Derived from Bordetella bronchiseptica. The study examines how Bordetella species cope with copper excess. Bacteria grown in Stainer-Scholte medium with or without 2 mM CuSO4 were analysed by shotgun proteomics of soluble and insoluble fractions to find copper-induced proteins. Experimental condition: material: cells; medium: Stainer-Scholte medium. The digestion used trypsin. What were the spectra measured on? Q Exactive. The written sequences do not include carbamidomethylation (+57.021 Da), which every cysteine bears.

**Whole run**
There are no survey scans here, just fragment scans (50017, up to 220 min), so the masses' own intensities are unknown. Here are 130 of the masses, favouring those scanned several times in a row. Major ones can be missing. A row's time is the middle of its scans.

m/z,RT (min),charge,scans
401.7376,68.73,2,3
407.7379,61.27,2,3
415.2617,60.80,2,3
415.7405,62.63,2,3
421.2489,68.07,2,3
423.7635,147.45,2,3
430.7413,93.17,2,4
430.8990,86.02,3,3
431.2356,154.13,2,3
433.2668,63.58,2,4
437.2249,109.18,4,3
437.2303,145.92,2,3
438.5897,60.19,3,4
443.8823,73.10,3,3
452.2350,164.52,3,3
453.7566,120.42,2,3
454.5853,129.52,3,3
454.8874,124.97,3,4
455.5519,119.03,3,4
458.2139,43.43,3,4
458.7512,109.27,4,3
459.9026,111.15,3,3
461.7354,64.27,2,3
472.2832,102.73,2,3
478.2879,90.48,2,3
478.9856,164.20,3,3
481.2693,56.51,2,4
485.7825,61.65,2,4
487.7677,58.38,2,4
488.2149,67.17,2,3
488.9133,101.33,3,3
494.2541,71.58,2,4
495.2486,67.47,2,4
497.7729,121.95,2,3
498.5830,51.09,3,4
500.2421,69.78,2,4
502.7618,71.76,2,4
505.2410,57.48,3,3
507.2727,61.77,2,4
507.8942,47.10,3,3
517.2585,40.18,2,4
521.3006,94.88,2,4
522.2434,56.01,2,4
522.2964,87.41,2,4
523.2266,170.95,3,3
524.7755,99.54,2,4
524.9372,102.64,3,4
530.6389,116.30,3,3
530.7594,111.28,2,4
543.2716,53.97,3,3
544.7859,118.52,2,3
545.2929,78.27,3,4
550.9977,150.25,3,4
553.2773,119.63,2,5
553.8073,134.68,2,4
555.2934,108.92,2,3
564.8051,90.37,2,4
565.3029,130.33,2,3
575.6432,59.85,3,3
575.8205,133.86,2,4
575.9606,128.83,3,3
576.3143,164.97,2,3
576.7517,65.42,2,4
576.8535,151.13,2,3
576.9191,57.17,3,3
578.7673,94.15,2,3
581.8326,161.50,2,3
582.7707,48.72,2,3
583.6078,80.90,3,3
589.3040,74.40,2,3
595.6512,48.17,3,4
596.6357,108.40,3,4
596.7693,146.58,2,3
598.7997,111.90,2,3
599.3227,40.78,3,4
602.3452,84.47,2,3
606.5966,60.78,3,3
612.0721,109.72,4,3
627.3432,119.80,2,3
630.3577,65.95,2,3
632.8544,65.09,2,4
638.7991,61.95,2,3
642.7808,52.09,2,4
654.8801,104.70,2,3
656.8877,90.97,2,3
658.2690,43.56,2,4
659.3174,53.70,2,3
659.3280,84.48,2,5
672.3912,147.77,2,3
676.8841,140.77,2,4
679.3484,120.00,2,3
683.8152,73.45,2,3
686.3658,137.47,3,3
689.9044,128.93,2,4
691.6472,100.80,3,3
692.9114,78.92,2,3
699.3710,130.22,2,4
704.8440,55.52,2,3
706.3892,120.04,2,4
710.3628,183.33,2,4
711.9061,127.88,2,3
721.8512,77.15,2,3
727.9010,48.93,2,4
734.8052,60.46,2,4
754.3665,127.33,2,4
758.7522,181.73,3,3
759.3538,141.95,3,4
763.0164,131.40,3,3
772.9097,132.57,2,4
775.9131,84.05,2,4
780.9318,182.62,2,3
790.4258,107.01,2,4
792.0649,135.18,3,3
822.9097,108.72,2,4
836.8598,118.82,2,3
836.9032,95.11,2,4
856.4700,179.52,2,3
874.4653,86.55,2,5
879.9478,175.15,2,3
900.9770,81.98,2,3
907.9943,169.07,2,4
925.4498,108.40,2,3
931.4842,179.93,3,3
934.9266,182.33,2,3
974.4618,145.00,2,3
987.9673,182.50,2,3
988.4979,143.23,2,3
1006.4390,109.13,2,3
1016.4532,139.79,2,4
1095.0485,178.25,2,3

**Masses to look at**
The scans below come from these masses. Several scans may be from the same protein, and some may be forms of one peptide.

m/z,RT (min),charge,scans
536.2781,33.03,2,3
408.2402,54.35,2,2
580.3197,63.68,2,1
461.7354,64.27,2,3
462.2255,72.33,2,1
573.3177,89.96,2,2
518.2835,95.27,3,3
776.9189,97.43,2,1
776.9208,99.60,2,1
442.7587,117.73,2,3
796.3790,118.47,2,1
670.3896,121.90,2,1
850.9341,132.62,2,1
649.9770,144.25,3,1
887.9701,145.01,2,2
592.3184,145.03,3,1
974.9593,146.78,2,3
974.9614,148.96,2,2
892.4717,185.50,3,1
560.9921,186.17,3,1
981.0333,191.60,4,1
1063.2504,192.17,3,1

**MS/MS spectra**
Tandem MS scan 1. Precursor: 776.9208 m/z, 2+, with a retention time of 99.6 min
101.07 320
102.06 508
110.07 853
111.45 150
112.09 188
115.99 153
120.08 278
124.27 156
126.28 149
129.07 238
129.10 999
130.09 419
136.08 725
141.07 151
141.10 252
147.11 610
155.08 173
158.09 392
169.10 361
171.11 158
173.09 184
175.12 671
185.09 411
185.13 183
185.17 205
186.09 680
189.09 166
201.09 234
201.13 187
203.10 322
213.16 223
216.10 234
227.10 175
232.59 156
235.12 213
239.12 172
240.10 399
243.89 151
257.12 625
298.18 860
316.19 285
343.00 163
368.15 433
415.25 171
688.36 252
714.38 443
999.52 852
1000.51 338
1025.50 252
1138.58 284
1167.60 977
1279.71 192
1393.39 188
Proposed peptides:
1. TTLVIAEHDNAQLK | 90%
Labelled peaks: 147.11 [y1], 688.36 [y6], 1025.50 [y9], 1138.58 [y10], 203.10 [b2], 316.19 [b3], 415.25 [b4], 129.10 [y1-H2O], 130.09 [y1-NH3], 185.09 [b2-H2O], 298.18 [b3-H2O], 101.07 [immonium Q], 102.06 [immonium E], 110.07 [immonium H]

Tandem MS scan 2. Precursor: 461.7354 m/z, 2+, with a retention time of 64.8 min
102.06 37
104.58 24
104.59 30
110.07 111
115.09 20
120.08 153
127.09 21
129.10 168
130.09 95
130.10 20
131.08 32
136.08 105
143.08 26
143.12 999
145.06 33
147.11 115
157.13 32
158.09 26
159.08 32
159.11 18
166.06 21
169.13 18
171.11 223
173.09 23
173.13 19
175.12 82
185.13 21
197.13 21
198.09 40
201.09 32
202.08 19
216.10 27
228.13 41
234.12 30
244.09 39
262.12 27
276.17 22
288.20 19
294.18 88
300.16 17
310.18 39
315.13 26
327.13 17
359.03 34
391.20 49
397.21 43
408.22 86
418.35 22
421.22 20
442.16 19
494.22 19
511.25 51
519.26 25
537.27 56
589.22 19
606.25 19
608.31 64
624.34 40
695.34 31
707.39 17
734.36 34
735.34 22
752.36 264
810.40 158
Proposed peptides:
1. GLGSAENFK | 99%
Labelled peaks: 147.11 [y1], 294.18 [y2], 408.22 [y3], 537.27 [y4], 608.31 [y5], 695.34 [y6], 752.36 [y7], 171.11 [b2], 228.13 [b3], 129.10 [y1-H2O], 130.09 [y1-NH3], 276.17 [y2-H2O], 391.20 [y3-NH3], 519.26 [y4-H2O], 735.34 [y7-NH3], 143.12 [a2], 131.08 [int(SA-CO)], 145.06 [int(GS)], 159.08 [int(SA)], 173.09 [int(AE-CO)], 198.09 [int(GSA-H2O)], 201.09 [int(AE)], 216.10 [int(GSA)], 234.12 [int(NF-CO)], 244.09 [int(EN)], 262.12 [int(NF)], 315.13 [int(AEN)], 102.06 [immonium E], 120.08 [immonium F]

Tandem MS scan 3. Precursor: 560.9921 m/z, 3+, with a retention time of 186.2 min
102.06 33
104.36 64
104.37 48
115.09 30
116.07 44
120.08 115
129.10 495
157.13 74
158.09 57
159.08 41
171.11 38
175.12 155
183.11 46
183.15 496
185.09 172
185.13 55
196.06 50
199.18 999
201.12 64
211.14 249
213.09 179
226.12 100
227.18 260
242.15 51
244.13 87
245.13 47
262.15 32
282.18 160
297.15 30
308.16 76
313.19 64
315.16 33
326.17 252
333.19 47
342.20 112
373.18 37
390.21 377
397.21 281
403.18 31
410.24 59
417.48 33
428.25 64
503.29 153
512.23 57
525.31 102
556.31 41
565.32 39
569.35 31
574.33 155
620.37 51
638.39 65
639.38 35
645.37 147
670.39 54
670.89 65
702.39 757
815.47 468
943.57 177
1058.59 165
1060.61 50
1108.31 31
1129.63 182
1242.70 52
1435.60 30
Proposed peptides:
1. ILDPLADKLGAALGASR | 99%
Labelled peaks: 175.12 [y1], 262.15 [y2], 333.19 [y3], 390.21 [y4], 503.29 [y5], 574.33 [y6], 645.37 [y7], 702.39 [y8], 815.47 [y9], 943.57 [y10], 1058.59 [y11], 1129.63 [y12], 565.32 [y12(2+)], 1242.70 [y13], 670.39 [y14(2+)], 227.18 [b2], 342.20 [b3], 158.09 [y1-NH3], 245.13 [y2-NH3], 373.18 [y4-NH3], 556.31 [y6-H2O], 199.18 [a2], 157.13 [int(LA-CO)], 159.08 [int(AS)], 171.11 [int(LG)], 183.15 [int(PL-CO)], 185.09 [int(DP-CO)], 185.13 [int(LA)], 211.14 [int(PL)], 213.09 [int(DP)], 242.15 [int(LGA)], 244.13 [int(DK)], 282.18 [int(PLA)], 313.19 [int(LGAA)], 315.16 [int(ADK)], 326.17 [int(LDP)], 397.21 [int(DPLA)], 428.25 [int(LADK)], 525.31 [int(PLADK)], 638.39 [int(PLADKL)], 670.89 [y14(2+) iso1]

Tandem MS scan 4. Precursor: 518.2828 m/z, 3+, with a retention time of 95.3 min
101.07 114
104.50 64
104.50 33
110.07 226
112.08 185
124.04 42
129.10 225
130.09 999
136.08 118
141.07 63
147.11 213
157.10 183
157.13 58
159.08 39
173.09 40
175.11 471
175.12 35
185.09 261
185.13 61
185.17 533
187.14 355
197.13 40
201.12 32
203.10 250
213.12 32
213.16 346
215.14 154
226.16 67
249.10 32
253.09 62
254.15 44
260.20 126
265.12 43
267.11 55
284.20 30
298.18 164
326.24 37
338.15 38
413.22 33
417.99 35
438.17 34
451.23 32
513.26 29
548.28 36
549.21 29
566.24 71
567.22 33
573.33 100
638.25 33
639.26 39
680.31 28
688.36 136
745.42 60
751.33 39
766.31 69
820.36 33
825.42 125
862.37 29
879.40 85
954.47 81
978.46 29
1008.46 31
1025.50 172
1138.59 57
The same neutral mass as scan 1, in a different charge state, but 4 min earlier. Shared peaks include scan 1's b2, y1, y6, y9 and y10.
Proposed peptides:
1. TTLVIAEHDNAQLK | 99%
Labelled peaks: 147.11 [y1], 260.20 [y2], 573.33 [y5], 688.36 [y6], 825.42 [y7], 413.22 [y7(2+)], 954.47 [y8], 1025.50 [y9], 513.26 [y9(2+)], 1138.59 [y10], 203.10 [b2], 129.10 [y1-H2O], 130.09 [y1-NH3], 1008.46 [y9-NH3], 185.09 [b2-H2O], 298.18 [b3-H2O], 175.11 [a2], 157.13 [int(IA-CO)], 185.13 [int(IA)], 185.17 [int(LV-CO)], 187.14 [int(TL-CO)], 197.13 [int(TL-H2O)], 213.16 [int(LV)], 215.14 [int(TL)], 249.10 [int(EH-H2O)], 253.09 [int(HD)], 267.11 [int(EH)], 284.20 [int(VIA)], 326.24 [int(LVI)], 338.15 [int(AEH)], 438.17 [int(HDNA)], 451.23 [int(IAEH)], 101.07 [immonium Q], 110.07 [immonium H]

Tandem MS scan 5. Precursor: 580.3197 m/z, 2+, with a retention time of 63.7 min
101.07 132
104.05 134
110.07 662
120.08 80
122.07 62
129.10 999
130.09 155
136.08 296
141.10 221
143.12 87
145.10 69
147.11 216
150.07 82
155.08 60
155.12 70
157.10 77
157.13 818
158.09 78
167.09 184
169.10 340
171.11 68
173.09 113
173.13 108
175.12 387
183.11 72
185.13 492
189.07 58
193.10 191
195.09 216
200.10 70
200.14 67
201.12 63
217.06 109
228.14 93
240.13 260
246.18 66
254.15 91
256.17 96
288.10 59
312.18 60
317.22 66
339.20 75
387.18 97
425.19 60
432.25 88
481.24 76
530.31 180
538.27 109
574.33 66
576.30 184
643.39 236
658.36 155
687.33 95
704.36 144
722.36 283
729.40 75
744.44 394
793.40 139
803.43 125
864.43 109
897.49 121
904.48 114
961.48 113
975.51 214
Proposed peptides:
1. AIATVQSGDAVK | 99%
Labelled peaks: 147.11 [y1], 246.18 [y2], 317.22 [y3], 432.25 [y4], 576.30 [y6], 704.36 [y7], 803.43 [y8], 904.48 [y9], 975.51 [y10], 185.13 [b2], 256.17 [b3], 129.10 [y1-H2O], 130.09 [y1-NH3], 687.33 [y7-NH3], 339.20 [b4-H2O], 157.13 [a2], 101.07 [immonium Q]

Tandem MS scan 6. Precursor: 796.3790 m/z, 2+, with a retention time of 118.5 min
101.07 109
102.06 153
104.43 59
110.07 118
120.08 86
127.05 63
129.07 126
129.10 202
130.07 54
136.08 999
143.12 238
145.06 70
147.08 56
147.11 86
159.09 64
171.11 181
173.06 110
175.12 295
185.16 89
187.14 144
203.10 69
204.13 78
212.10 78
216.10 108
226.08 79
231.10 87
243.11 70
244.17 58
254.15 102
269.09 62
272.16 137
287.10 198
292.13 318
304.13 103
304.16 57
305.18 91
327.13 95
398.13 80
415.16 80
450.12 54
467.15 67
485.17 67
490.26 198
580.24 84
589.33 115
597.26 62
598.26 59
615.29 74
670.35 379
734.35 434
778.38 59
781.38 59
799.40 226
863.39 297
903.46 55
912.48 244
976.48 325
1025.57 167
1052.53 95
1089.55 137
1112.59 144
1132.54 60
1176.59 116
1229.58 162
Proposed peptides:
1. AGYAPNDWQVGQTGK | 99%
Labelled peaks: 147.11 [y1], 204.13 [y2], 305.18 [y3], 490.26 [y5], 589.33 [y6], 903.46 [y8], 1132.54 [y10], 1229.58 [y11], 615.29 [y11(2+)], 129.07 [b2], 292.13 [b3], 129.10 [y1-H2O], 101.07 [a2], 327.13 [int(PND)], 136.08 [immonium Y], 159.09 [immonium W]
Further peaks fit a co-eluting peptide: DGNQSLIEPM(ox)SVER, 2+, precursor 795.88. Ions: 173.06 [b2], 175.12 [y1], 287.10 [b3], 304.16 [y2], 415.16 [b4], 734.35 [y6], 863.39 [y7], 976.48 [y8], 1176.59 [y10]

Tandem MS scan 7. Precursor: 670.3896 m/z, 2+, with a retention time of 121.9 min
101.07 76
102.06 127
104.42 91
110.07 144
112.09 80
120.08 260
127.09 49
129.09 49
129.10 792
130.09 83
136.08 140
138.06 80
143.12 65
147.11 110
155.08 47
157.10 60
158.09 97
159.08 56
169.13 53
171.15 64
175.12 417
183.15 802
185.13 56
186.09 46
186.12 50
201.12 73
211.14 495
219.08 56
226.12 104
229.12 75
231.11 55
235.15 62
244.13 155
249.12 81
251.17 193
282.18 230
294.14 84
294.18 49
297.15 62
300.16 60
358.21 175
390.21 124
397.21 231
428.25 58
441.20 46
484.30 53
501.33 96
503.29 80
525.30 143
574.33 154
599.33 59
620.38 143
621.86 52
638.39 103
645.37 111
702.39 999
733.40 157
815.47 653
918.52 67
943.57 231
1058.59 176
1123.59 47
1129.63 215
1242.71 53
Compared with scan 3, the neutral mass is about 341.19 Da lighter. The peaks in common include that scan's y6, y7, y8, y9, y10, y11, y12 and y13.
Proposed peptides:
1. PLADKLGAALGASR | 98%
Labelled peaks: 175.12 [y1], 390.21 [y4], 503.29 [y5], 574.33 [y6], 645.37 [y7], 702.39 [y8], 815.47 [y9], 943.57 [y10], 1058.59 [y11], 1129.63 [y12], 1242.71 [y13], 621.86 [y13(2+)], 211.14 [b2], 282.18 [b3], 397.21 [b4], 525.30 [b5], 638.39 [b6], 158.09 [y1-NH3], 620.38 [b6-H2O], 183.15 [a2], 159.08 [int(AS)], 185.13 [int(LA)], 244.13 [int(DK)], 300.16 [int(LAD)], 428.25 [int(LADK)], 112.09 [immonium R-NH3]

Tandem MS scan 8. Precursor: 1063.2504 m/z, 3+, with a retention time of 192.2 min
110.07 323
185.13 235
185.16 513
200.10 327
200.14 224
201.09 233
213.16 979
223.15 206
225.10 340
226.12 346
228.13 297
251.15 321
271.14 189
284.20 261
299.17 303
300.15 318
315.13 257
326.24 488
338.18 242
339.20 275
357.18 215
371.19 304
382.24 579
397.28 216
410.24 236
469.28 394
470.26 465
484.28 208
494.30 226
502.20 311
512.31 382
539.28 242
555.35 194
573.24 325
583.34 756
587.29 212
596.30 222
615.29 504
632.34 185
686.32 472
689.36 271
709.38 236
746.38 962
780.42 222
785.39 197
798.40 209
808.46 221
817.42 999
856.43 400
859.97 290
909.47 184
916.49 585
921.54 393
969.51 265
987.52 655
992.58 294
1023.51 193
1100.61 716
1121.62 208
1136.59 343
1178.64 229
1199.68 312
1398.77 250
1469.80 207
Proposed peptides:
1. VLLADAPQLAEGLAENLAAQVLAVAGGYSHIL | 99%
Labelled peaks: 382.24 [y3], 469.28 [y4], 632.34 [y5], 689.36 [y6], 746.38 [y7], 817.42 [y8], 916.49 [y9], 987.52 [y10], 1100.61 [y11], 1199.68 [y12], 1398.77 [y14], 1469.80 [y15], 213.16 [b2], 326.24 [b3], 397.28 [b4], 512.31 [b5], 583.34 [b6], 808.46 [b8], 921.54 [b9], 992.58 [b10], 1121.62 [b11], 1178.64 [b12], 969.51 [y10-H2O], 494.30 [b5-H2O], 185.16 [a2], 555.35 [a6], 185.13 [int(LA)], 200.10 [int(AQ)], 200.14 [int(NL-CO)], 201.09 [int(AE)], 223.15 [int(HI-CO)], 225.10 [int(SH)], 226.12 [int(PQ)], 228.13 [int(NL)], 251.15 [int(HI)], 271.14 [int(AAQ)], 284.20 [int(VLA)], 299.17 [int(NLA)], 300.15 [int(LAD)], 315.13 [int(AEN)], 338.18 [int(SHI)], 339.20 [int(PQL)], 357.18 [int(ENL)], 371.19 [int(LADA)], 410.24 [int(APQL)], 596.30 [int(PQLAEG)], 110.07 [immonium H]

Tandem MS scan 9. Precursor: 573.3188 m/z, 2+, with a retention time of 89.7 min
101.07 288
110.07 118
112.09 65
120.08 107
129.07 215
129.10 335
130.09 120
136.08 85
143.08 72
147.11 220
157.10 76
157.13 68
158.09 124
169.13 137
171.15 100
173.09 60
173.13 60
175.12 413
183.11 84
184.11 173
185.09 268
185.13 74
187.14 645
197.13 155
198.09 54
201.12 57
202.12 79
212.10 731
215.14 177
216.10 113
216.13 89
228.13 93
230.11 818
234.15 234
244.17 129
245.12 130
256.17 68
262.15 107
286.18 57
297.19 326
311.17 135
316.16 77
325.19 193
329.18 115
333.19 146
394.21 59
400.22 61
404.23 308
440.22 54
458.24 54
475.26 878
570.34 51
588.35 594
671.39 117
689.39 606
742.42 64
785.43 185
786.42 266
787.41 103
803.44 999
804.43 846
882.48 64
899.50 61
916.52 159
Proposed peptides:
1. GATLNTIAAASR | 99%
Labelled peaks: 175.12 [y1], 262.15 [y2], 333.19 [y3], 404.23 [y4], 475.26 [y5], 588.35 [y6], 689.39 [y7], 803.44 [y8], 916.52 [y9], 129.07 [b2], 230.11 [b3], 158.09 [y1-NH3], 245.12 [y2-NH3], 316.16 [y3-NH3], 458.24 [y5-NH3], 570.34 [y6-H2O], 671.39 [y7-H2O], 785.43 [y8-H2O], 786.42 [y8-NH3], 899.50 [y9-NH3], 212.10 [b3-H2O], 325.19 [b4-H2O], 101.07 [a2], 202.12 [a3], 143.08 [int(AA)], 157.13 [int(IA-CO)], 173.09 [int(AT)], 185.13 [int(IA)], 187.14 [int(TL-CO)], 197.13 [int(TL-H2O)], 198.09 [int(NT-H2O)], 215.14 [int(TL)], 216.10 [int(NT)], 228.13 [int(LN)], 256.17 [int(IAA)], 286.18 [int(ATL)], 311.17 [int(TLN-H2O)], 329.18 [int(TLN)], 400.22 [int(ATLN)], 112.09 [immonium R-NH3]

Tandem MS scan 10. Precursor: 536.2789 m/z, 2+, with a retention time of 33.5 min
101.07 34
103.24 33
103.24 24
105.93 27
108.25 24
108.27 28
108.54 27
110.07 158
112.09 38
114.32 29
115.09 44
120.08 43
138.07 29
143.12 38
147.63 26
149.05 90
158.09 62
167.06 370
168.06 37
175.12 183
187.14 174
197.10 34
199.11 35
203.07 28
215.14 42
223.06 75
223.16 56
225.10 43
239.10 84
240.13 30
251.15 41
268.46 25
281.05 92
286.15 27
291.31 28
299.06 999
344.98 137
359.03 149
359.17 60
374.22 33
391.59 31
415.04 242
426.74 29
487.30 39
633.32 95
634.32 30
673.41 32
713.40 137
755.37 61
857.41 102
Proposed peptides:
1. SDRPELAGAR | 90%
Labelled peaks: 175.12 [y1], 374.22 [y4], 487.30 [y5], 713.40 [y7], 203.07 [b2], 359.17 [b3], 158.09 [y1-NH3], 286.15 [y3-NH3], 426.74 [y8-NH3(2+)], 112.09 [immonium R-NH3]

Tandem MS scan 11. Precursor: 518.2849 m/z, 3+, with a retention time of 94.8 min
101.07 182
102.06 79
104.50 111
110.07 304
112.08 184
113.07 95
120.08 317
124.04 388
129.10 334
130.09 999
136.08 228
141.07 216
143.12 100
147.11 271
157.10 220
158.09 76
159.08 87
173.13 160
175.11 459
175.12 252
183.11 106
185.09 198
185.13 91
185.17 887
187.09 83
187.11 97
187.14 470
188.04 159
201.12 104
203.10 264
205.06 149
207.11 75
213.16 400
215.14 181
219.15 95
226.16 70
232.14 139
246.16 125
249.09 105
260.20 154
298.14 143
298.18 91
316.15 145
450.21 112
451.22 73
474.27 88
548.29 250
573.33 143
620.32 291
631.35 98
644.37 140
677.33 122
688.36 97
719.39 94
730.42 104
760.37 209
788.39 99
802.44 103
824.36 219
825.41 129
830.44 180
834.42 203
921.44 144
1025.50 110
Same neutral mass as scan 1, at another charge, but 5 min earlier. Shared peaks include scan 1's b2, y1, y6 and y9.
Proposed peptides:
1. TTLVIAEHDNAQLK | 99%
Labelled peaks: 147.11 [y1], 260.20 [y2], 573.33 [y5], 688.36 [y6], 825.41 [y7], 1025.50 [y9], 203.10 [b2], 129.10 [y1-H2O], 130.09 [y1-NH3], 185.09 [b2-H2O], 298.18 [b3-H2O], 175.11 [a2], 101.07 [immonium Q], 102.06 [immonium E], 110.07 [immonium H]
Further peaks fit a co-eluting peptide: LSDVAVSMGR, 2+, precursor 517.77. Ions: 201.12 [b2], 232.14 [y2], 316.15 [b3], 450.21 [y4], 620.32 [y6], 719.39 [y7], 834.42 [y8], 921.44 [y9]

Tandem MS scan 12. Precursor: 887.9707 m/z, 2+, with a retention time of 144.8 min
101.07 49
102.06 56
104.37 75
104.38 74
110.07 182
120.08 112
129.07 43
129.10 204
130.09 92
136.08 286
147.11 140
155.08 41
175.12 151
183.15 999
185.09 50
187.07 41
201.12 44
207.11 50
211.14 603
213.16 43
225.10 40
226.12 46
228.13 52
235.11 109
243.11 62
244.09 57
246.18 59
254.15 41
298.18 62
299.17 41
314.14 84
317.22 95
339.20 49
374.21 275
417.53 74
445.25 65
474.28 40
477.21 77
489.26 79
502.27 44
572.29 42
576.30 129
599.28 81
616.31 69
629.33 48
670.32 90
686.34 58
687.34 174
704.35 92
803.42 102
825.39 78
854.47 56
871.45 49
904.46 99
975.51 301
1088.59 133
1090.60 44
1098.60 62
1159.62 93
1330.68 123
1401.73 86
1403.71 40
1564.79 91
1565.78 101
Compared with scan 5, the neutral mass is about 615.30 Da heavier. Shared peaks include scan 5's y1, y2, y3, y6, y7, y8, y9 and y10.
Proposed peptides:
1. PIYAGNAIATVQSGDAVK | 99%
Labelled peaks: 147.11 [y1], 246.18 [y2], 317.22 [y3], 489.26 [y5], 576.30 [y6], 704.35 [y7], 803.42 [y8], 904.46 [y9], 975.51 [y10], 1088.59 [y11], 1159.62 [y12], 1330.68 [y14], 1401.73 [y15], 1564.79 [y16], 211.14 [b2], 374.21 [b3], 445.25 [b4], 502.27 [b5], 616.31 [b6], 687.34 [b7], 129.10 [y1-H2O], 130.09 [y1-NH3], 686.34 [y7-H2O], 599.28 [b6-NH3], 670.32 [b7-NH3], 183.15 [a2], 129.07 [int(AG)], 187.07 [int(DA)], 201.12 [int(TV)], 207.11 [int(YA-CO)], 228.13 [int(VQ)], 235.11 [int(YA)], 243.11 [int(AGN)], 244.09 [int(GDA)], 299.17 [int(NAI)], 314.14 [int(AGNA)], 101.07 [immonium Q], 136.08 [immonium Y], 1565.78 [y16 iso1]

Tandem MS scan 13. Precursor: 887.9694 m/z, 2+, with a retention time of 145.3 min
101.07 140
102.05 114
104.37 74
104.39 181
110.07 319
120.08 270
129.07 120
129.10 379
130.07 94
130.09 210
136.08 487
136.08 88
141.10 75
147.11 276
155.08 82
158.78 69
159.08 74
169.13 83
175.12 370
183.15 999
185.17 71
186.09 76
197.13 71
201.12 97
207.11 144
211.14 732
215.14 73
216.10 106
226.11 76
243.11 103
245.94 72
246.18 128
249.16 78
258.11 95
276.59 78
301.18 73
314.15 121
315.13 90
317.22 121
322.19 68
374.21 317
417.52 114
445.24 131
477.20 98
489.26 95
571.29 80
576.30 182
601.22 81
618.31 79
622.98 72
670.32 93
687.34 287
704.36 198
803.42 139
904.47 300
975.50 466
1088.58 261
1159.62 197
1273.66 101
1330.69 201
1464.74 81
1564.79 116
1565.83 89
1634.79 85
The same precursor as scan 12. Recurring here: scan 12's y7, y8, y9, y10, y11, y12, y14 and y16.
Proposed peptides:
1. PIYAGNAIATVQSGDAVK | 99%
Labelled peaks: 147.11 [y1], 246.18 [y2], 317.22 [y3], 489.26 [y5], 576.30 [y6], 704.36 [y7], 803.42 [y8], 904.47 [y9], 975.50 [y10], 1088.58 [y11], 1159.62 [y12], 1273.66 [y13], 1330.69 [y14], 1564.79 [y16], 211.14 [b2], 374.21 [b3], 445.24 [b4], 687.34 [b7], 129.10 [y1-H2O], 130.09 [y1-NH3], 670.32 [b7-NH3], 183.15 [a2], 129.07 [int(AG)], 186.09 [int(NA)], 201.12 [int(TV)], 216.10 [int(QS)], 243.11 [int(AGN)], 314.15 [int(AGNA)], 101.07 [immonium Q], 136.08 [immonium Y]

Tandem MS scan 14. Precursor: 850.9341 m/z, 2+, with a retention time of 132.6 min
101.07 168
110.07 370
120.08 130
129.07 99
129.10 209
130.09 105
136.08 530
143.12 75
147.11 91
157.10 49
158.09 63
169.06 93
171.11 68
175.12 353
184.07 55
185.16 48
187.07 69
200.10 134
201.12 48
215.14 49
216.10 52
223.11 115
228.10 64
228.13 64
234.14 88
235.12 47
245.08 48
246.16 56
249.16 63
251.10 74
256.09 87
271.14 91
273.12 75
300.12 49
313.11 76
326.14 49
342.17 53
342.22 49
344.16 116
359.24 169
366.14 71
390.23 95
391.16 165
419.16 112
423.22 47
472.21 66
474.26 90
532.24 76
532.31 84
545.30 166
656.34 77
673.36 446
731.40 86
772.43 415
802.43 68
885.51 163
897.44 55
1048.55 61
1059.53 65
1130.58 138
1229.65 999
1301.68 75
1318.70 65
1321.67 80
Proposed peptides:
1. GSGAQAVAEQAAQAAGVSK | 90%
2. GSGAAQVAEQAAQAAGVSK | 5%
Labelled peaks, assuming the first: 147.11 [y1], 234.14 [y2], 390.23 [y4], 532.31 [y6], 731.40 [y8], 802.43 [y9], 1059.53 [y11], 1130.58 [y12], 1229.65 [y13], 273.12 [b4], 472.21 [b6], 129.10 [y1-H2O], 130.09 [y1-NH3], 184.07 [b3-H2O], 200.10 [int(AAG)], 216.10 [int(SGA)], 228.13 [int(AGV)], 271.14 [int(AQA)], 344.16 [int(SGAQ)], 101.07 [immonium Q]

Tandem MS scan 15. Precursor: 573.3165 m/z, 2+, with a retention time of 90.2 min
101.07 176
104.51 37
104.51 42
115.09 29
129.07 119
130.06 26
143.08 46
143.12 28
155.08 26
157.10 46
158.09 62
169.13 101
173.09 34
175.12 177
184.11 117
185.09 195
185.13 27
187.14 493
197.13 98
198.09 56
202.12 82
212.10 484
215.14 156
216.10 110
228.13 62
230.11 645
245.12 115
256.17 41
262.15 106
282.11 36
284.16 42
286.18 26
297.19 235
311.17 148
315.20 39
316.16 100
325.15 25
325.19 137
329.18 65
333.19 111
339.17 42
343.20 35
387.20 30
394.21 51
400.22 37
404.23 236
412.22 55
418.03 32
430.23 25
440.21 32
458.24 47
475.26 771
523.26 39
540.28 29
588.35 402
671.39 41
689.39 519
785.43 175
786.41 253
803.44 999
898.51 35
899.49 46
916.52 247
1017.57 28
Same precursor as scan 9. Shared peaks include that scan's y2, y3, y4, y5, y6, y7, y8 and y9.
Proposed peptides:
1. GATLNTIAAASR | 99%
Labelled peaks: 175.12 [y1], 262.15 [y2], 333.19 [y3], 404.23 [y4], 475.26 [y5], 588.35 [y6], 689.39 [y7], 803.44 [y8], 916.52 [y9], 1017.57 [y10], 129.07 [b2], 230.11 [b3], 343.20 [b4], 158.09 [y1-NH3], 245.12 [y2-NH3], 316.16 [y3-NH3], 387.20 [y4-NH3], 458.24 [y5-NH3], 671.39 [y7-H2O], 785.43 [y8-H2O], 786.41 [y8-NH3], 898.51 [y9-H2O], 899.49 [y9-NH3], 212.10 [b3-H2O], 325.19 [b4-H2O], 440.21 [b5-NH3], 540.28 [b6-H2O], 101.07 [a2], 202.12 [a3], 315.20 [a4], 115.09 [int(AA-CO)], 143.08 [int(AA)], 155.08 [int(AT-H2O)], 173.09 [int(AT)], 185.13 [int(IA)], 187.14 [int(TL-CO)], 197.13 [int(TL-H2O)], 198.09 [int(NT-H2O)], 215.14 [int(TL)], 216.10 [int(NT)], 228.13 [int(LN)], 256.17 [int(IAA)], 286.18 [int(ATL)], 311.17 [int(TLN-H2O)], 329.18 [int(TLN)], 400.22 [int(ATLN)], 430.23 [int(TLNT)]

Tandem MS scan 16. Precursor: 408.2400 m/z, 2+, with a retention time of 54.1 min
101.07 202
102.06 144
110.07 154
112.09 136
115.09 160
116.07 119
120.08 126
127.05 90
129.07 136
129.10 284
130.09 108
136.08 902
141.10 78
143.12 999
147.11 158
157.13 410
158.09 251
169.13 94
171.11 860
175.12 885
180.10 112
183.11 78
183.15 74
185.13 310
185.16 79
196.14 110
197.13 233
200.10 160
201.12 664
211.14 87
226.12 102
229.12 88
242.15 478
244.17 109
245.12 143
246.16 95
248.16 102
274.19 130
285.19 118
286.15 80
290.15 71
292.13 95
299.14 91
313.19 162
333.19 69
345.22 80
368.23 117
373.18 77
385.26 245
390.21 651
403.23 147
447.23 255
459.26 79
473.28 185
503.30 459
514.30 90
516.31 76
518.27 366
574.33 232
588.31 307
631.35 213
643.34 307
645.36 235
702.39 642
Against scan 7, the neutral mass is about 524.30 Da lighter. The peaks in common include that scan's y1, y4, y5, y6, y7 and y8.
Proposed peptides:
1. LGAALGASR | 75%
2. LGAAIGASR | 20%
Labelled peaks, assuming the first: 175.12 [y1], 333.19 [y3], 390.21 [y4], 503.30 [y5], 574.33 [y6], 645.36 [y7], 702.39 [y8], 171.11 [b2], 242.15 [b3], 313.19 [b4], 158.09 [y1-NH3], 245.12 [y2-NH3], 373.18 [y4-NH3], 143.12 [a2], 285.19 [a4], 101.07 [int(GA-CO)], 129.07 [int(GA)], 157.13 [int(AL-CO)], 185.13 [int(AL)], 200.10 [int(GAA)], 112.09 [immonium R-NH3]

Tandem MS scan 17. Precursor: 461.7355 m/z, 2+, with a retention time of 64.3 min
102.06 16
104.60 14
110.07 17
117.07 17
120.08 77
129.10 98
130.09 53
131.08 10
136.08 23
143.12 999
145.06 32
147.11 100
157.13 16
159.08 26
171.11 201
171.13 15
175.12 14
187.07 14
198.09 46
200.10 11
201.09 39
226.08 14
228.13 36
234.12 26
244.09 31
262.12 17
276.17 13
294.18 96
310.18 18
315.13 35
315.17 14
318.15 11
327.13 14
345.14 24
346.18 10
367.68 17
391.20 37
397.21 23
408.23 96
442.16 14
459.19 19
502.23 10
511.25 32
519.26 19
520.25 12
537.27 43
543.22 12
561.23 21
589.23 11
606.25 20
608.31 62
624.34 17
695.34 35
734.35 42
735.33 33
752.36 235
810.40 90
Same precursor as scan 2. Shared peaks include that scan's b3, y1, y2, y3, y4, y5, y6 and y7.
Proposed peptides:
1. GLGSAENFK | 99%
Labelled peaks: 147.11 [y1], 294.18 [y2], 408.23 [y3], 537.27 [y4], 608.31 [y5], 695.34 [y6], 752.36 [y7], 171.11 [b2], 228.13 [b3], 315.17 [b4], 129.10 [y1-H2O], 130.09 [y1-NH3], 276.17 [y2-H2O], 391.20 [y3-NH3], 519.26 [y4-H2O], 734.35 [y7-H2O], 735.33 [y7-NH3], 367.68 [y7-H2O(2+)], 143.12 [a2], 117.07 [int(GS-CO)], 131.08 [int(SA-CO)], 145.06 [int(GS)], 159.08 [int(SA)], 201.09 [int(AE)], 226.08 [int(EN-H2O)], 234.12 [int(NF-CO)], 244.09 [int(EN)], 262.12 [int(NF)], 315.13 [int(AEN)], 345.14 [int(GSAE)], 102.06 [immonium E], 120.08 [immonium F]

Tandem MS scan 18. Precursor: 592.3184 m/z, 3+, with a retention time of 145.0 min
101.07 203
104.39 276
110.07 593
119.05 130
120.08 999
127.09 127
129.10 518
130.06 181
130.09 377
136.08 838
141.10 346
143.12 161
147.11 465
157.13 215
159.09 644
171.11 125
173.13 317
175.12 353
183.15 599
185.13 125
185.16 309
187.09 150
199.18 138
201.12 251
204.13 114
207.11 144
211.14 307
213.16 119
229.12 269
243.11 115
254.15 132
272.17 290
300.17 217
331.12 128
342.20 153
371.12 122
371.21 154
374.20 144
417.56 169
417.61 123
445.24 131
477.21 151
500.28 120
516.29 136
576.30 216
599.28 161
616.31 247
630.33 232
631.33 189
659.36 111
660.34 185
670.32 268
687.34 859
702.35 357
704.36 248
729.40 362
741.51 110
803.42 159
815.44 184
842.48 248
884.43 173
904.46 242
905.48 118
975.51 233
The same neutral mass as scan 12, at another charge and at about the same time. Shared peaks include scan 12's b6, b7, y1, y6, y7, y8, y9 and y10.
Proposed peptides:
1. PIYAGNAIATVQSGDAVK | 99%
Labelled peaks: 147.11 [y1], 576.30 [y6], 704.36 [y7], 803.42 [y8], 904.46 [y9], 975.51 [y10], 211.14 [b2], 374.20 [b3], 445.24 [b4], 616.31 [b6], 687.34 [b7], 129.10 [y1-H2O], 130.09 [y1-NH3], 599.28 [b6-NH3], 670.32 [b7-NH3], 183.15 [a2], 243.11 [int(AGN)], 331.12 [int(SGDA)], 101.07 [immonium Q], 136.08 [immonium Y]

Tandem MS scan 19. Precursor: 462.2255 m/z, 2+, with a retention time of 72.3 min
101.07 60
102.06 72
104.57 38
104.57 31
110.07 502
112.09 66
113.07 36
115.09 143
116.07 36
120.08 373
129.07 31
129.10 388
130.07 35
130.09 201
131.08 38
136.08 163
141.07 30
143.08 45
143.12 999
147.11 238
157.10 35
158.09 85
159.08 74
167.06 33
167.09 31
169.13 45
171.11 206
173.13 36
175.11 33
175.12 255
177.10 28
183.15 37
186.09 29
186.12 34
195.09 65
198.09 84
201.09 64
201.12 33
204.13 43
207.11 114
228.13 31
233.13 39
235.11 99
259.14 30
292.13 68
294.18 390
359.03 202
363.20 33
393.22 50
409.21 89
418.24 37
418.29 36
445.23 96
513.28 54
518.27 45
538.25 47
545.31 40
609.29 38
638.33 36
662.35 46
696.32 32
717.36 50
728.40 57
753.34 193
Against scan 17, this peptide measures about 0.98 Da heavier. The peaks in common include that scan's b2, b3, y1 and y2. Shifted by that mass: that scan's y3 to 409.21, y4 to 538.25, y5 to 609.29, y6 to 696.32, y7 to 753.34.
Proposed peptides:
1. GLGSAEN(deam)FK | 99%
Labelled peaks: 147.11 [y1], 294.18 [y2], 409.21 [y3], 538.25 [y4], 609.29 [y5], 696.32 [y6], 753.34 [y7], 171.11 [b2], 228.13 [b3], 129.10 [y1-H2O], 130.09 [y1-NH3], 143.12 [a2], 131.08 [int(SA-CO)], 141.07 [int(SA-H2O)], 159.08 [int(SA)], 201.09 [int(AE)], 102.06 [immonium E], 120.08 [immonium F]

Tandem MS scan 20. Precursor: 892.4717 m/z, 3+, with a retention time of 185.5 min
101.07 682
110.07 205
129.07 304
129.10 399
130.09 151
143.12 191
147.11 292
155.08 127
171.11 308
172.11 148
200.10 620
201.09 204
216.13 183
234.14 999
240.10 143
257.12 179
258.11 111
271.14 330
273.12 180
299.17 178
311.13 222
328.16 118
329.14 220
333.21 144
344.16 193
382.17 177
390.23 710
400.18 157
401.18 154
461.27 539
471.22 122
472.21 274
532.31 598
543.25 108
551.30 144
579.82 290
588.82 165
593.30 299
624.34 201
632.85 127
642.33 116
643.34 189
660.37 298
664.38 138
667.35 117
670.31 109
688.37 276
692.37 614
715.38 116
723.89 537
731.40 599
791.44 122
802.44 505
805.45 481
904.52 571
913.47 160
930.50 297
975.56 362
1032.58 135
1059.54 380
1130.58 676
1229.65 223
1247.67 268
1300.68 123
Relative to scan 14, the neutral mass is about 974.54 Da heavier. The peaks in common include scan 14's y2, y4, y6, y8, y9, y11, y12 and y13. Shifted by that mass: that scan's b4 to 1247.67 (b14 here).
Proposed peptides:
1. LGGEVHVLVAGSGAQAVAEQAAQAAGVSK | 99%
Labelled peaks: 147.11 [y1], 234.14 [y2], 333.21 [y3], 390.23 [y4], 461.27 [y5], 532.31 [y6], 660.37 [y7], 731.40 [y8], 802.44 [y9], 930.50 [y10], 1059.54 [y11], 1130.58 [y12], 1229.65 [y13], 1300.68 [y14], 171.11 [b2], 593.30 [b6], 692.37 [b7], 805.45 [b8], 904.52 [b9], 975.56 [b10], 1032.58 [b11], 588.82 [b13(2+)], 1247.67 [b14], 624.34 [b14(2+)], 688.37 [b15(2+)], 723.89 [b16(2+)], 129.10 [y1-H2O], 130.09 [y1-NH3], 216.13 [y2-H2O], 643.34 [y7-NH3], 913.47 [y10-NH3], 642.33 [y14-NH3(2+)], 551.30 [b12-H2O(2+)], 579.82 [b13-H2O(2+)], 715.38 [b16-NH3(2+)], 143.12 [a2], 664.38 [a7], 129.07 [int(AG)], 172.11 [int(AQ-CO)], 200.10 [int(AQ)], 201.09 [int(AE)], 240.10 [int(EQ-H2O)], 257.12 [int(GAQ)], 258.11 [int(EQ)], 271.14 [int(AQA)], 273.12 [int(AGSG)], 299.17 [int(QAV)], 311.13 [int(AEQ-H2O)], 328.16 [int(GAQA)], 329.14 [int(AEQ)], 344.16 [int(SGAQ)], 400.18 [int(AEQA)], 101.07 [immonium Q], 110.07 [immonium H]

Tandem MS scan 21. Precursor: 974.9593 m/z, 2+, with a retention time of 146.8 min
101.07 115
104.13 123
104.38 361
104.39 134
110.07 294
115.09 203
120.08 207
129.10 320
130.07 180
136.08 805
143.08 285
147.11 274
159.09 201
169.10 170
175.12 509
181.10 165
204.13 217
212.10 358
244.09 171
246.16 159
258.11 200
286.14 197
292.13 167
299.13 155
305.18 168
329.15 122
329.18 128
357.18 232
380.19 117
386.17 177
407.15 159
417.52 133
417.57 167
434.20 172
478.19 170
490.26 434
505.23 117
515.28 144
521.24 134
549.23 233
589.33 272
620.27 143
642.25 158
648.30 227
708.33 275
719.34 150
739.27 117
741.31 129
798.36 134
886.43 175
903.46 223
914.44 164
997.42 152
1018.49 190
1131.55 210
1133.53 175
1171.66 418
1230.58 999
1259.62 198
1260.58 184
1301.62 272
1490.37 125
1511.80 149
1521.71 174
Against scan 6, this peptide measures about 357.16 Da heavier. Recurring here: scan 6's y1, y2, y3, y5, y6 and y8.
Proposed peptides:
1. AAVDAGYAPN(deam)DWQVGQTGK | 98%
Labelled peaks: 147.11 [y1], 204.13 [y2], 305.18 [y3], 490.26 [y5], 589.33 [y6], 903.46 [y8], 1018.49 [y9], 1133.53 [y10], 1230.58 [y11], 1301.62 [y12], 1521.71 [y14], 143.08 [b2], 357.18 [b4], 648.30 [b7], 719.34 [b8], 129.10 [y1-H2O], 115.09 [a2], 329.18 [a4], 169.10 [int(AP)], 244.09 [int(DAG)], 286.14 [int(AVD)], 292.13 [int(AGY)], 642.25 [int(PN(deam)DWQ)], 101.07 [immonium Q], 136.08 [immonium Y], 159.09 [immonium W]

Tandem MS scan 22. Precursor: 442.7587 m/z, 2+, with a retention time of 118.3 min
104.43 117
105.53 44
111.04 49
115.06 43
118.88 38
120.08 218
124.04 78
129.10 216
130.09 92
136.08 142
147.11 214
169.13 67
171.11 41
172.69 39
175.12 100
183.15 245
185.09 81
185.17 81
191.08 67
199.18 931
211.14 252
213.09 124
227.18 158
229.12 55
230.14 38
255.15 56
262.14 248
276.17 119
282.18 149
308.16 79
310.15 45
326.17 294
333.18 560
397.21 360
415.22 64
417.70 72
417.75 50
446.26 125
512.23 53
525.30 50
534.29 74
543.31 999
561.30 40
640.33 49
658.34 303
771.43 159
Compared with scan 3, this peptide measures about 796.45 Da lighter. The peaks in common include that scan's b2. Moved by the same mass: that scan's y10 to 147.11 (y1 here), y11 to 262.14 (y2 here), y12 to 333.18 (y3 here), y13 to 446.26 (y4 here).
Proposed peptides:
1. ILDPLADK | 99%
Labelled peaks: 147.11 [y1], 262.14 [y2], 333.18 [y3], 446.26 [y4], 543.31 [y5], 658.34 [y6], 771.43 [y7], 227.18 [b2], 129.10 [y1-H2O], 130.09 [y1-NH3], 525.30 [y5-H2O], 640.33 [y6-H2O], 199.18 [a2], 183.15 [int(PL-CO)], 185.09 [int(DP-CO)], 211.14 [int(PL)], 213.09 [int(DP)], 229.12 [int(LD)], 282.18 [int(PLA)], 326.17 [int(LDP)], 397.21 [int(DPLA)]

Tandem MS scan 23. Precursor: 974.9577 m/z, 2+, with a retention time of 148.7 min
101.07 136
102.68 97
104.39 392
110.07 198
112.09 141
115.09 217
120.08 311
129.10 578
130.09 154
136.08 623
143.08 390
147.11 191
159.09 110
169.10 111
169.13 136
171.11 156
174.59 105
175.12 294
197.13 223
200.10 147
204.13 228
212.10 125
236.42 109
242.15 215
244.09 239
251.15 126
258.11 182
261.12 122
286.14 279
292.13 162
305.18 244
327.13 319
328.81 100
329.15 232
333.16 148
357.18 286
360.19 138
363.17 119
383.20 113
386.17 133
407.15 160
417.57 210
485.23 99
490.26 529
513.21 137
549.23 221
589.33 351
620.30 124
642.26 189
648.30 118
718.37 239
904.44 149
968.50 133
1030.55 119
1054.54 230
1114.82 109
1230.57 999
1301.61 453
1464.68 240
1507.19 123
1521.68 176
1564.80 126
Same precursor as scan 21, but 2 min later. A modification may sit on another residue here, which would move the fragments between the two sites. Shared peaks include that scan's y1, y2, y3, y5, y6, y11, y12 and y14.
Proposed peptides:
1. AAVDAGYAPNDWQ(deam)VGQTGK | 98%
Labelled peaks: 147.11 [y1], 204.13 [y2], 305.18 [y3], 490.26 [y5], 589.33 [y6], 718.37 [y7], 904.44 [y8], 1230.57 [y11], 1301.61 [y12], 1464.68 [y13], 1521.68 [y14], 143.08 [b2], 242.15 [b3], 357.18 [b4], 485.23 [b6], 648.30 [b7], 129.10 [y1-H2O], 130.09 [y1-NH3], 115.09 [a2], 620.30 [a7], 169.10 [int(AP)], 171.11 [int(AV)], 212.10 [int(PN)], 244.09 [int(DAG)], 286.14 [int(AVD)], 292.13 [int(AGY)], 327.13 [int(PND)], 363.17 [int(AGYA)], 513.21 [int(PNDW)], 101.07 [immonium Q], 136.08 [immonium Y], 159.09 [immonium W]

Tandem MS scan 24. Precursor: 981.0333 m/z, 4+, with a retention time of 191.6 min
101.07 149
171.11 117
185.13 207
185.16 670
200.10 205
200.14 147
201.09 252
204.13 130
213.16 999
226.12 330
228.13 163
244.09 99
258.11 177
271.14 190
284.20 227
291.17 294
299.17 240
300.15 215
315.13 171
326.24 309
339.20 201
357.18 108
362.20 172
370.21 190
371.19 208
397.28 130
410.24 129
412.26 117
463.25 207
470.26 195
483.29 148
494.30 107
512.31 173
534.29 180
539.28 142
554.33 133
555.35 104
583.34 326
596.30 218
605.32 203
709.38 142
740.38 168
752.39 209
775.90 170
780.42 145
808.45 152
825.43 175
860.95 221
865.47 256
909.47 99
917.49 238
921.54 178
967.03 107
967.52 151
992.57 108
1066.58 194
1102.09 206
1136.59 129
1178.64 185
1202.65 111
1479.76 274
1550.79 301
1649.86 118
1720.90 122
Compared with scan 8, this peptide measures about 733.37 Da heavier. Shared peaks include scan 8's b3, b4, b5, b6, b8, b9, b10 and b12. Moved by the same mass: that scan's y4 to 1202.65 (y12 here), y7 to 1479.76 (y15 here), y8 to 1550.79 (y16 here), y9 to 1649.86 (y17 here), y10 to 1720.90 (y18 here).
Proposed peptides:
1. VLLADAPQLAEGLAENLAAQVLAVAGGYSHILFAATASGK | 99%
Labelled peaks: 204.13 [y2], 291.17 [y3], 362.20 [y4], 463.25 [y5], 534.29 [y6], 605.32 [y7], 752.39 [y8], 865.47 [y9], 1202.65 [y12], 1479.76 [y15], 740.38 [y15(2+)], 1550.79 [y16], 775.90 [y16(2+)], 1649.86 [y17], 825.43 [y17(2+)], 1720.90 [y18], 860.95 [y18(2+)], 917.49 [y19(2+)], 967.03 [y20(2+)], 1066.58 [y22(2+)], 1102.09 [y23(2+)], 213.16 [b2], 326.24 [b3], 397.28 [b4], 512.31 [b5], 583.34 [b6], 808.45 [b8], 921.54 [b9], 992.57 [b10], 1178.64 [b12], 494.30 [b5-H2O], 185.16 [a2], 555.35 [a6], 171.11 [int(GL)], 185.13 [int(LA)], 200.10 [int(AQ)], 200.14 [int(NL-CO)], 201.09 [int(AE)], 226.12 [int(PQ)], 228.13 [int(NL)], 244.09 [int(EN)], 258.11 [int(ADA)], 271.14 [int(AAQ)], 284.20 [int(VLA)], 299.17 [int(NLA)], 300.15 [int(LAD)], 315.13 [int(AEN)], 339.20 [int(PQL)], 357.18 [int(ENL)], 370.21 [int(NLAA)], 371.19 [int(LADA)], 412.26 [int(AQVL)], 539.28 [int(PQLAE)], 596.30 [int(PQLAEG)], 101.07 [immonium Q], 967.52 [y20(2+) iso1]

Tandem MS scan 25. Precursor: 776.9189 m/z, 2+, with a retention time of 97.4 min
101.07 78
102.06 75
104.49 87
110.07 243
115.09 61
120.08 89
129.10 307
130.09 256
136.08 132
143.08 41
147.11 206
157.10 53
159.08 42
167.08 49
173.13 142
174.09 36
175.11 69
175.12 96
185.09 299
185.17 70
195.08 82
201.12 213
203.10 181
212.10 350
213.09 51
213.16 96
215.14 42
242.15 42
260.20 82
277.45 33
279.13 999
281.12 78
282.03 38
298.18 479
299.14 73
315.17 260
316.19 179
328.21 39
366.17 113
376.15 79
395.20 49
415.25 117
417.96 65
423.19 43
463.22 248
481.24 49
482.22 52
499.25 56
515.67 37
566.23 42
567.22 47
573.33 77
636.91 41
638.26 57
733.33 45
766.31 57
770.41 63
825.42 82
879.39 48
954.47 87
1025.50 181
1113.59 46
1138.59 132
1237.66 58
The same neutral mass as scan 4, in a different charge state, but 2 min later. The peaks in common include scan 4's b2, y1, y2, y5, y7, y8, y9 and y10.
Proposed peptides:
1. TTLVIAEHDNAQLK | 99%
Labelled peaks: 147.11 [y1], 260.20 [y2], 573.33 [y5], 825.42 [y7], 954.47 [y8], 1025.50 [y9], 1138.59 [y10], 1237.66 [y11], 203.10 [b2], 316.19 [b3], 415.25 [b4], 129.10 [y1-H2O], 130.09 [y1-NH3], 185.09 [b2-H2O], 298.18 [b3-H2O], 175.11 [a2], 101.07 [immonium Q], 102.06 [immonium E], 110.07 [immonium H]

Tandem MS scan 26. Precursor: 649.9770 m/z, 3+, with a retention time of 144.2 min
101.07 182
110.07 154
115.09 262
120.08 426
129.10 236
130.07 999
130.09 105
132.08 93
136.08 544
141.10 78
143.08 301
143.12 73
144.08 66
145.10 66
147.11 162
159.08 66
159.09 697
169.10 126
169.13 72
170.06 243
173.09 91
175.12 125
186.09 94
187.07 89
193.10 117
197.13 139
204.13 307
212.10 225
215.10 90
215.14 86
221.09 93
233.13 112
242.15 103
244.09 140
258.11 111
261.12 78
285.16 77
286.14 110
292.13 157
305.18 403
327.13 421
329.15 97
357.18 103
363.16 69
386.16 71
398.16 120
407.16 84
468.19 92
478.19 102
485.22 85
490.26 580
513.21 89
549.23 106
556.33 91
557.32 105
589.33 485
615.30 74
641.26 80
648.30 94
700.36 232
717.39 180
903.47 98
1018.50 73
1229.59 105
Relative to scan 23, this peptide measures about 0.99 Da lighter. Shared peaks include that scan's b3, b4, b7, y1, y2, y3, y5 and y6. Shifted by that mass: scan 23's y7 to 717.39, y8 to 903.47, y11 to 1229.59.
Proposed peptides:
1. AAVDAGYAPNDWQVGQTGK | 99%
Labelled peaks: 147.11 [y1], 204.13 [y2], 305.18 [y3], 490.26 [y5], 589.33 [y6], 717.39 [y7], 903.47 [y8], 1018.50 [y9], 1229.59 [y11], 615.30 [y11(2+)], 143.08 [b2], 242.15 [b3], 357.18 [b4], 648.30 [b7], 129.10 [y1-H2O], 130.09 [y1-NH3], 700.36 [y7-NH3], 115.09 [a2], 141.10 [int(AP-CO)], 159.08 [int(TG)], 169.10 [int(AP)], 186.09 [int(GQ)], 187.07 [int(DA)], 193.10 [int(GY-CO)], 212.10 [int(PN)], 215.10 [int(VD)], 221.09 [int(GY)], 244.09 [int(DAG)], 285.16 [int(QVG)], 286.14 [int(AVD)], 292.13 [int(AGY)], 327.13 [int(PND)], 363.16 [int(AGYA)], 398.16 [int(APND)], 407.16 [int(DAGY)], 513.21 [int(PNDW)], 641.26 [int(PNDWQ)], 101.07 [immonium Q], 136.08 [immonium Y], 159.09 [immonium W]

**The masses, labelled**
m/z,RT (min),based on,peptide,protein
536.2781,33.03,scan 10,SDRPELAGAR,Electron transfer flavoprotein FAD-binding domain protein (A0ABR4RA79)
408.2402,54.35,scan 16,LGAALGASR (I or L uncertain),Electron transfer flavoprotein FAD-binding domain protein (A0ABR4RA79)
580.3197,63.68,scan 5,AIATVQSGDAVK,Electron transfer flavoprotein FAD-binding domain protein (A0ABR4RA79)
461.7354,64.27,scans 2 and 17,GLGSAENFK,Electron transfer flavoprotein FAD-binding domain protein (A0ABR4RA79)
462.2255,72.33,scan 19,GLGSAEN(deam)FK,Electron transfer flavoprotein FAD-binding domain protein (A0ABR4RA79)
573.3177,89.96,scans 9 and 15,GATLNTIAAASR,Electron transfer flavoprotein FAD-binding domain protein (A0ABR4RA79)
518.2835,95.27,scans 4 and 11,TTLVIAEHDNAQLK,Electron transfer flavoprotein FAD-binding domain protein (A0ABR4RA79)
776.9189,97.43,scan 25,TTLVIAEHDNAQLK,Electron transfer flavoprotein FAD-binding domain protein (A0ABR4RA79)
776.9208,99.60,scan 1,TTLVIAEHDNAQLK,Electron transfer flavoprotein FAD-binding domain protein (A0ABR4RA79)
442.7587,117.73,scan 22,ILDPLADK,Electron transfer flavoprotein FAD-binding domain protein (A0ABR4RA79)
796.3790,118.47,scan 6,AGYAPNDWQVGQTGK,Electron transfer flavoprotein FAD-binding domain protein (A0ABR4RA79)
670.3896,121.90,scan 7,PLADKLGAALGASR,Electron transfer flavoprotein FAD-binding domain protein (A0ABR4RA79)
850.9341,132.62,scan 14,GSGAQAVAEQAAQAAGVSK,Electron transfer flavoprotein FAD-binding domain protein (A0ABR4RA79)
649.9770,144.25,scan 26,AAVDAGYAPNDWQVGQTGK,Electron transfer flavoprotein FAD-binding domain protein (A0ABR4RA79)
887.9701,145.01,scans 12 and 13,PIYAGNAIATVQSGDAVK,Electron transfer flavoprotein FAD-binding domain protein (A0ABR4RA79)
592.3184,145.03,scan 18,PIYAGNAIATVQSGDAVK,Electron transfer flavoprotein FAD-binding domain protein (A0ABR4RA79)
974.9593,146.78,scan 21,AAVDAGYAPN(deam)DWQVGQTGK,Electron transfer flavoprotein FAD-binding domain protein (A0ABR4RA79)
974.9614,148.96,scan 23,AAVDAGYAPNDWQ(deam)VGQTGK,Electron transfer flavoprotein FAD-binding domain protein (A0ABR4RA79)
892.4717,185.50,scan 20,LGGEVHVLVAGSGAQAVAEQAAQAAGVSK,Electron transfer flavoprotein FAD-binding domain protein (A0ABR4RA79)
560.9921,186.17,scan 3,ILDPLADKLGAALGASR,Electron transfer flavoprotein FAD-binding domain protein (A0ABR4RA79)
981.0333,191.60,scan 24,VLLADAPQLAEGLAENLAAQVLAVAGGYSHILFAATASGK,Electron transfer flavoprotein FAD-binding domain protein (A0ABR4RA79)
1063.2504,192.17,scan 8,VLLADAPQLAEGLAENLAAQVLAVAGGYSHIL,Electron transfer flavoprotein FAD-binding domain protein (A0ABR4RA79)

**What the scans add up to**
- Scans 1, 2, 3, 4, 5, 6, 7, 8, 9, 10, 11, 12, 13, 14, 15, 16, 17, 18, 19, 20, 21, 22, 23, 24, 25 and 26: 16 peptides of Electron transfer flavoprotein FAD-binding domain protein (etfA_2, A0ABR4RA79). These scans cover residues 3-97, 127-144, 187-196 and 204-248 of its 310 residues.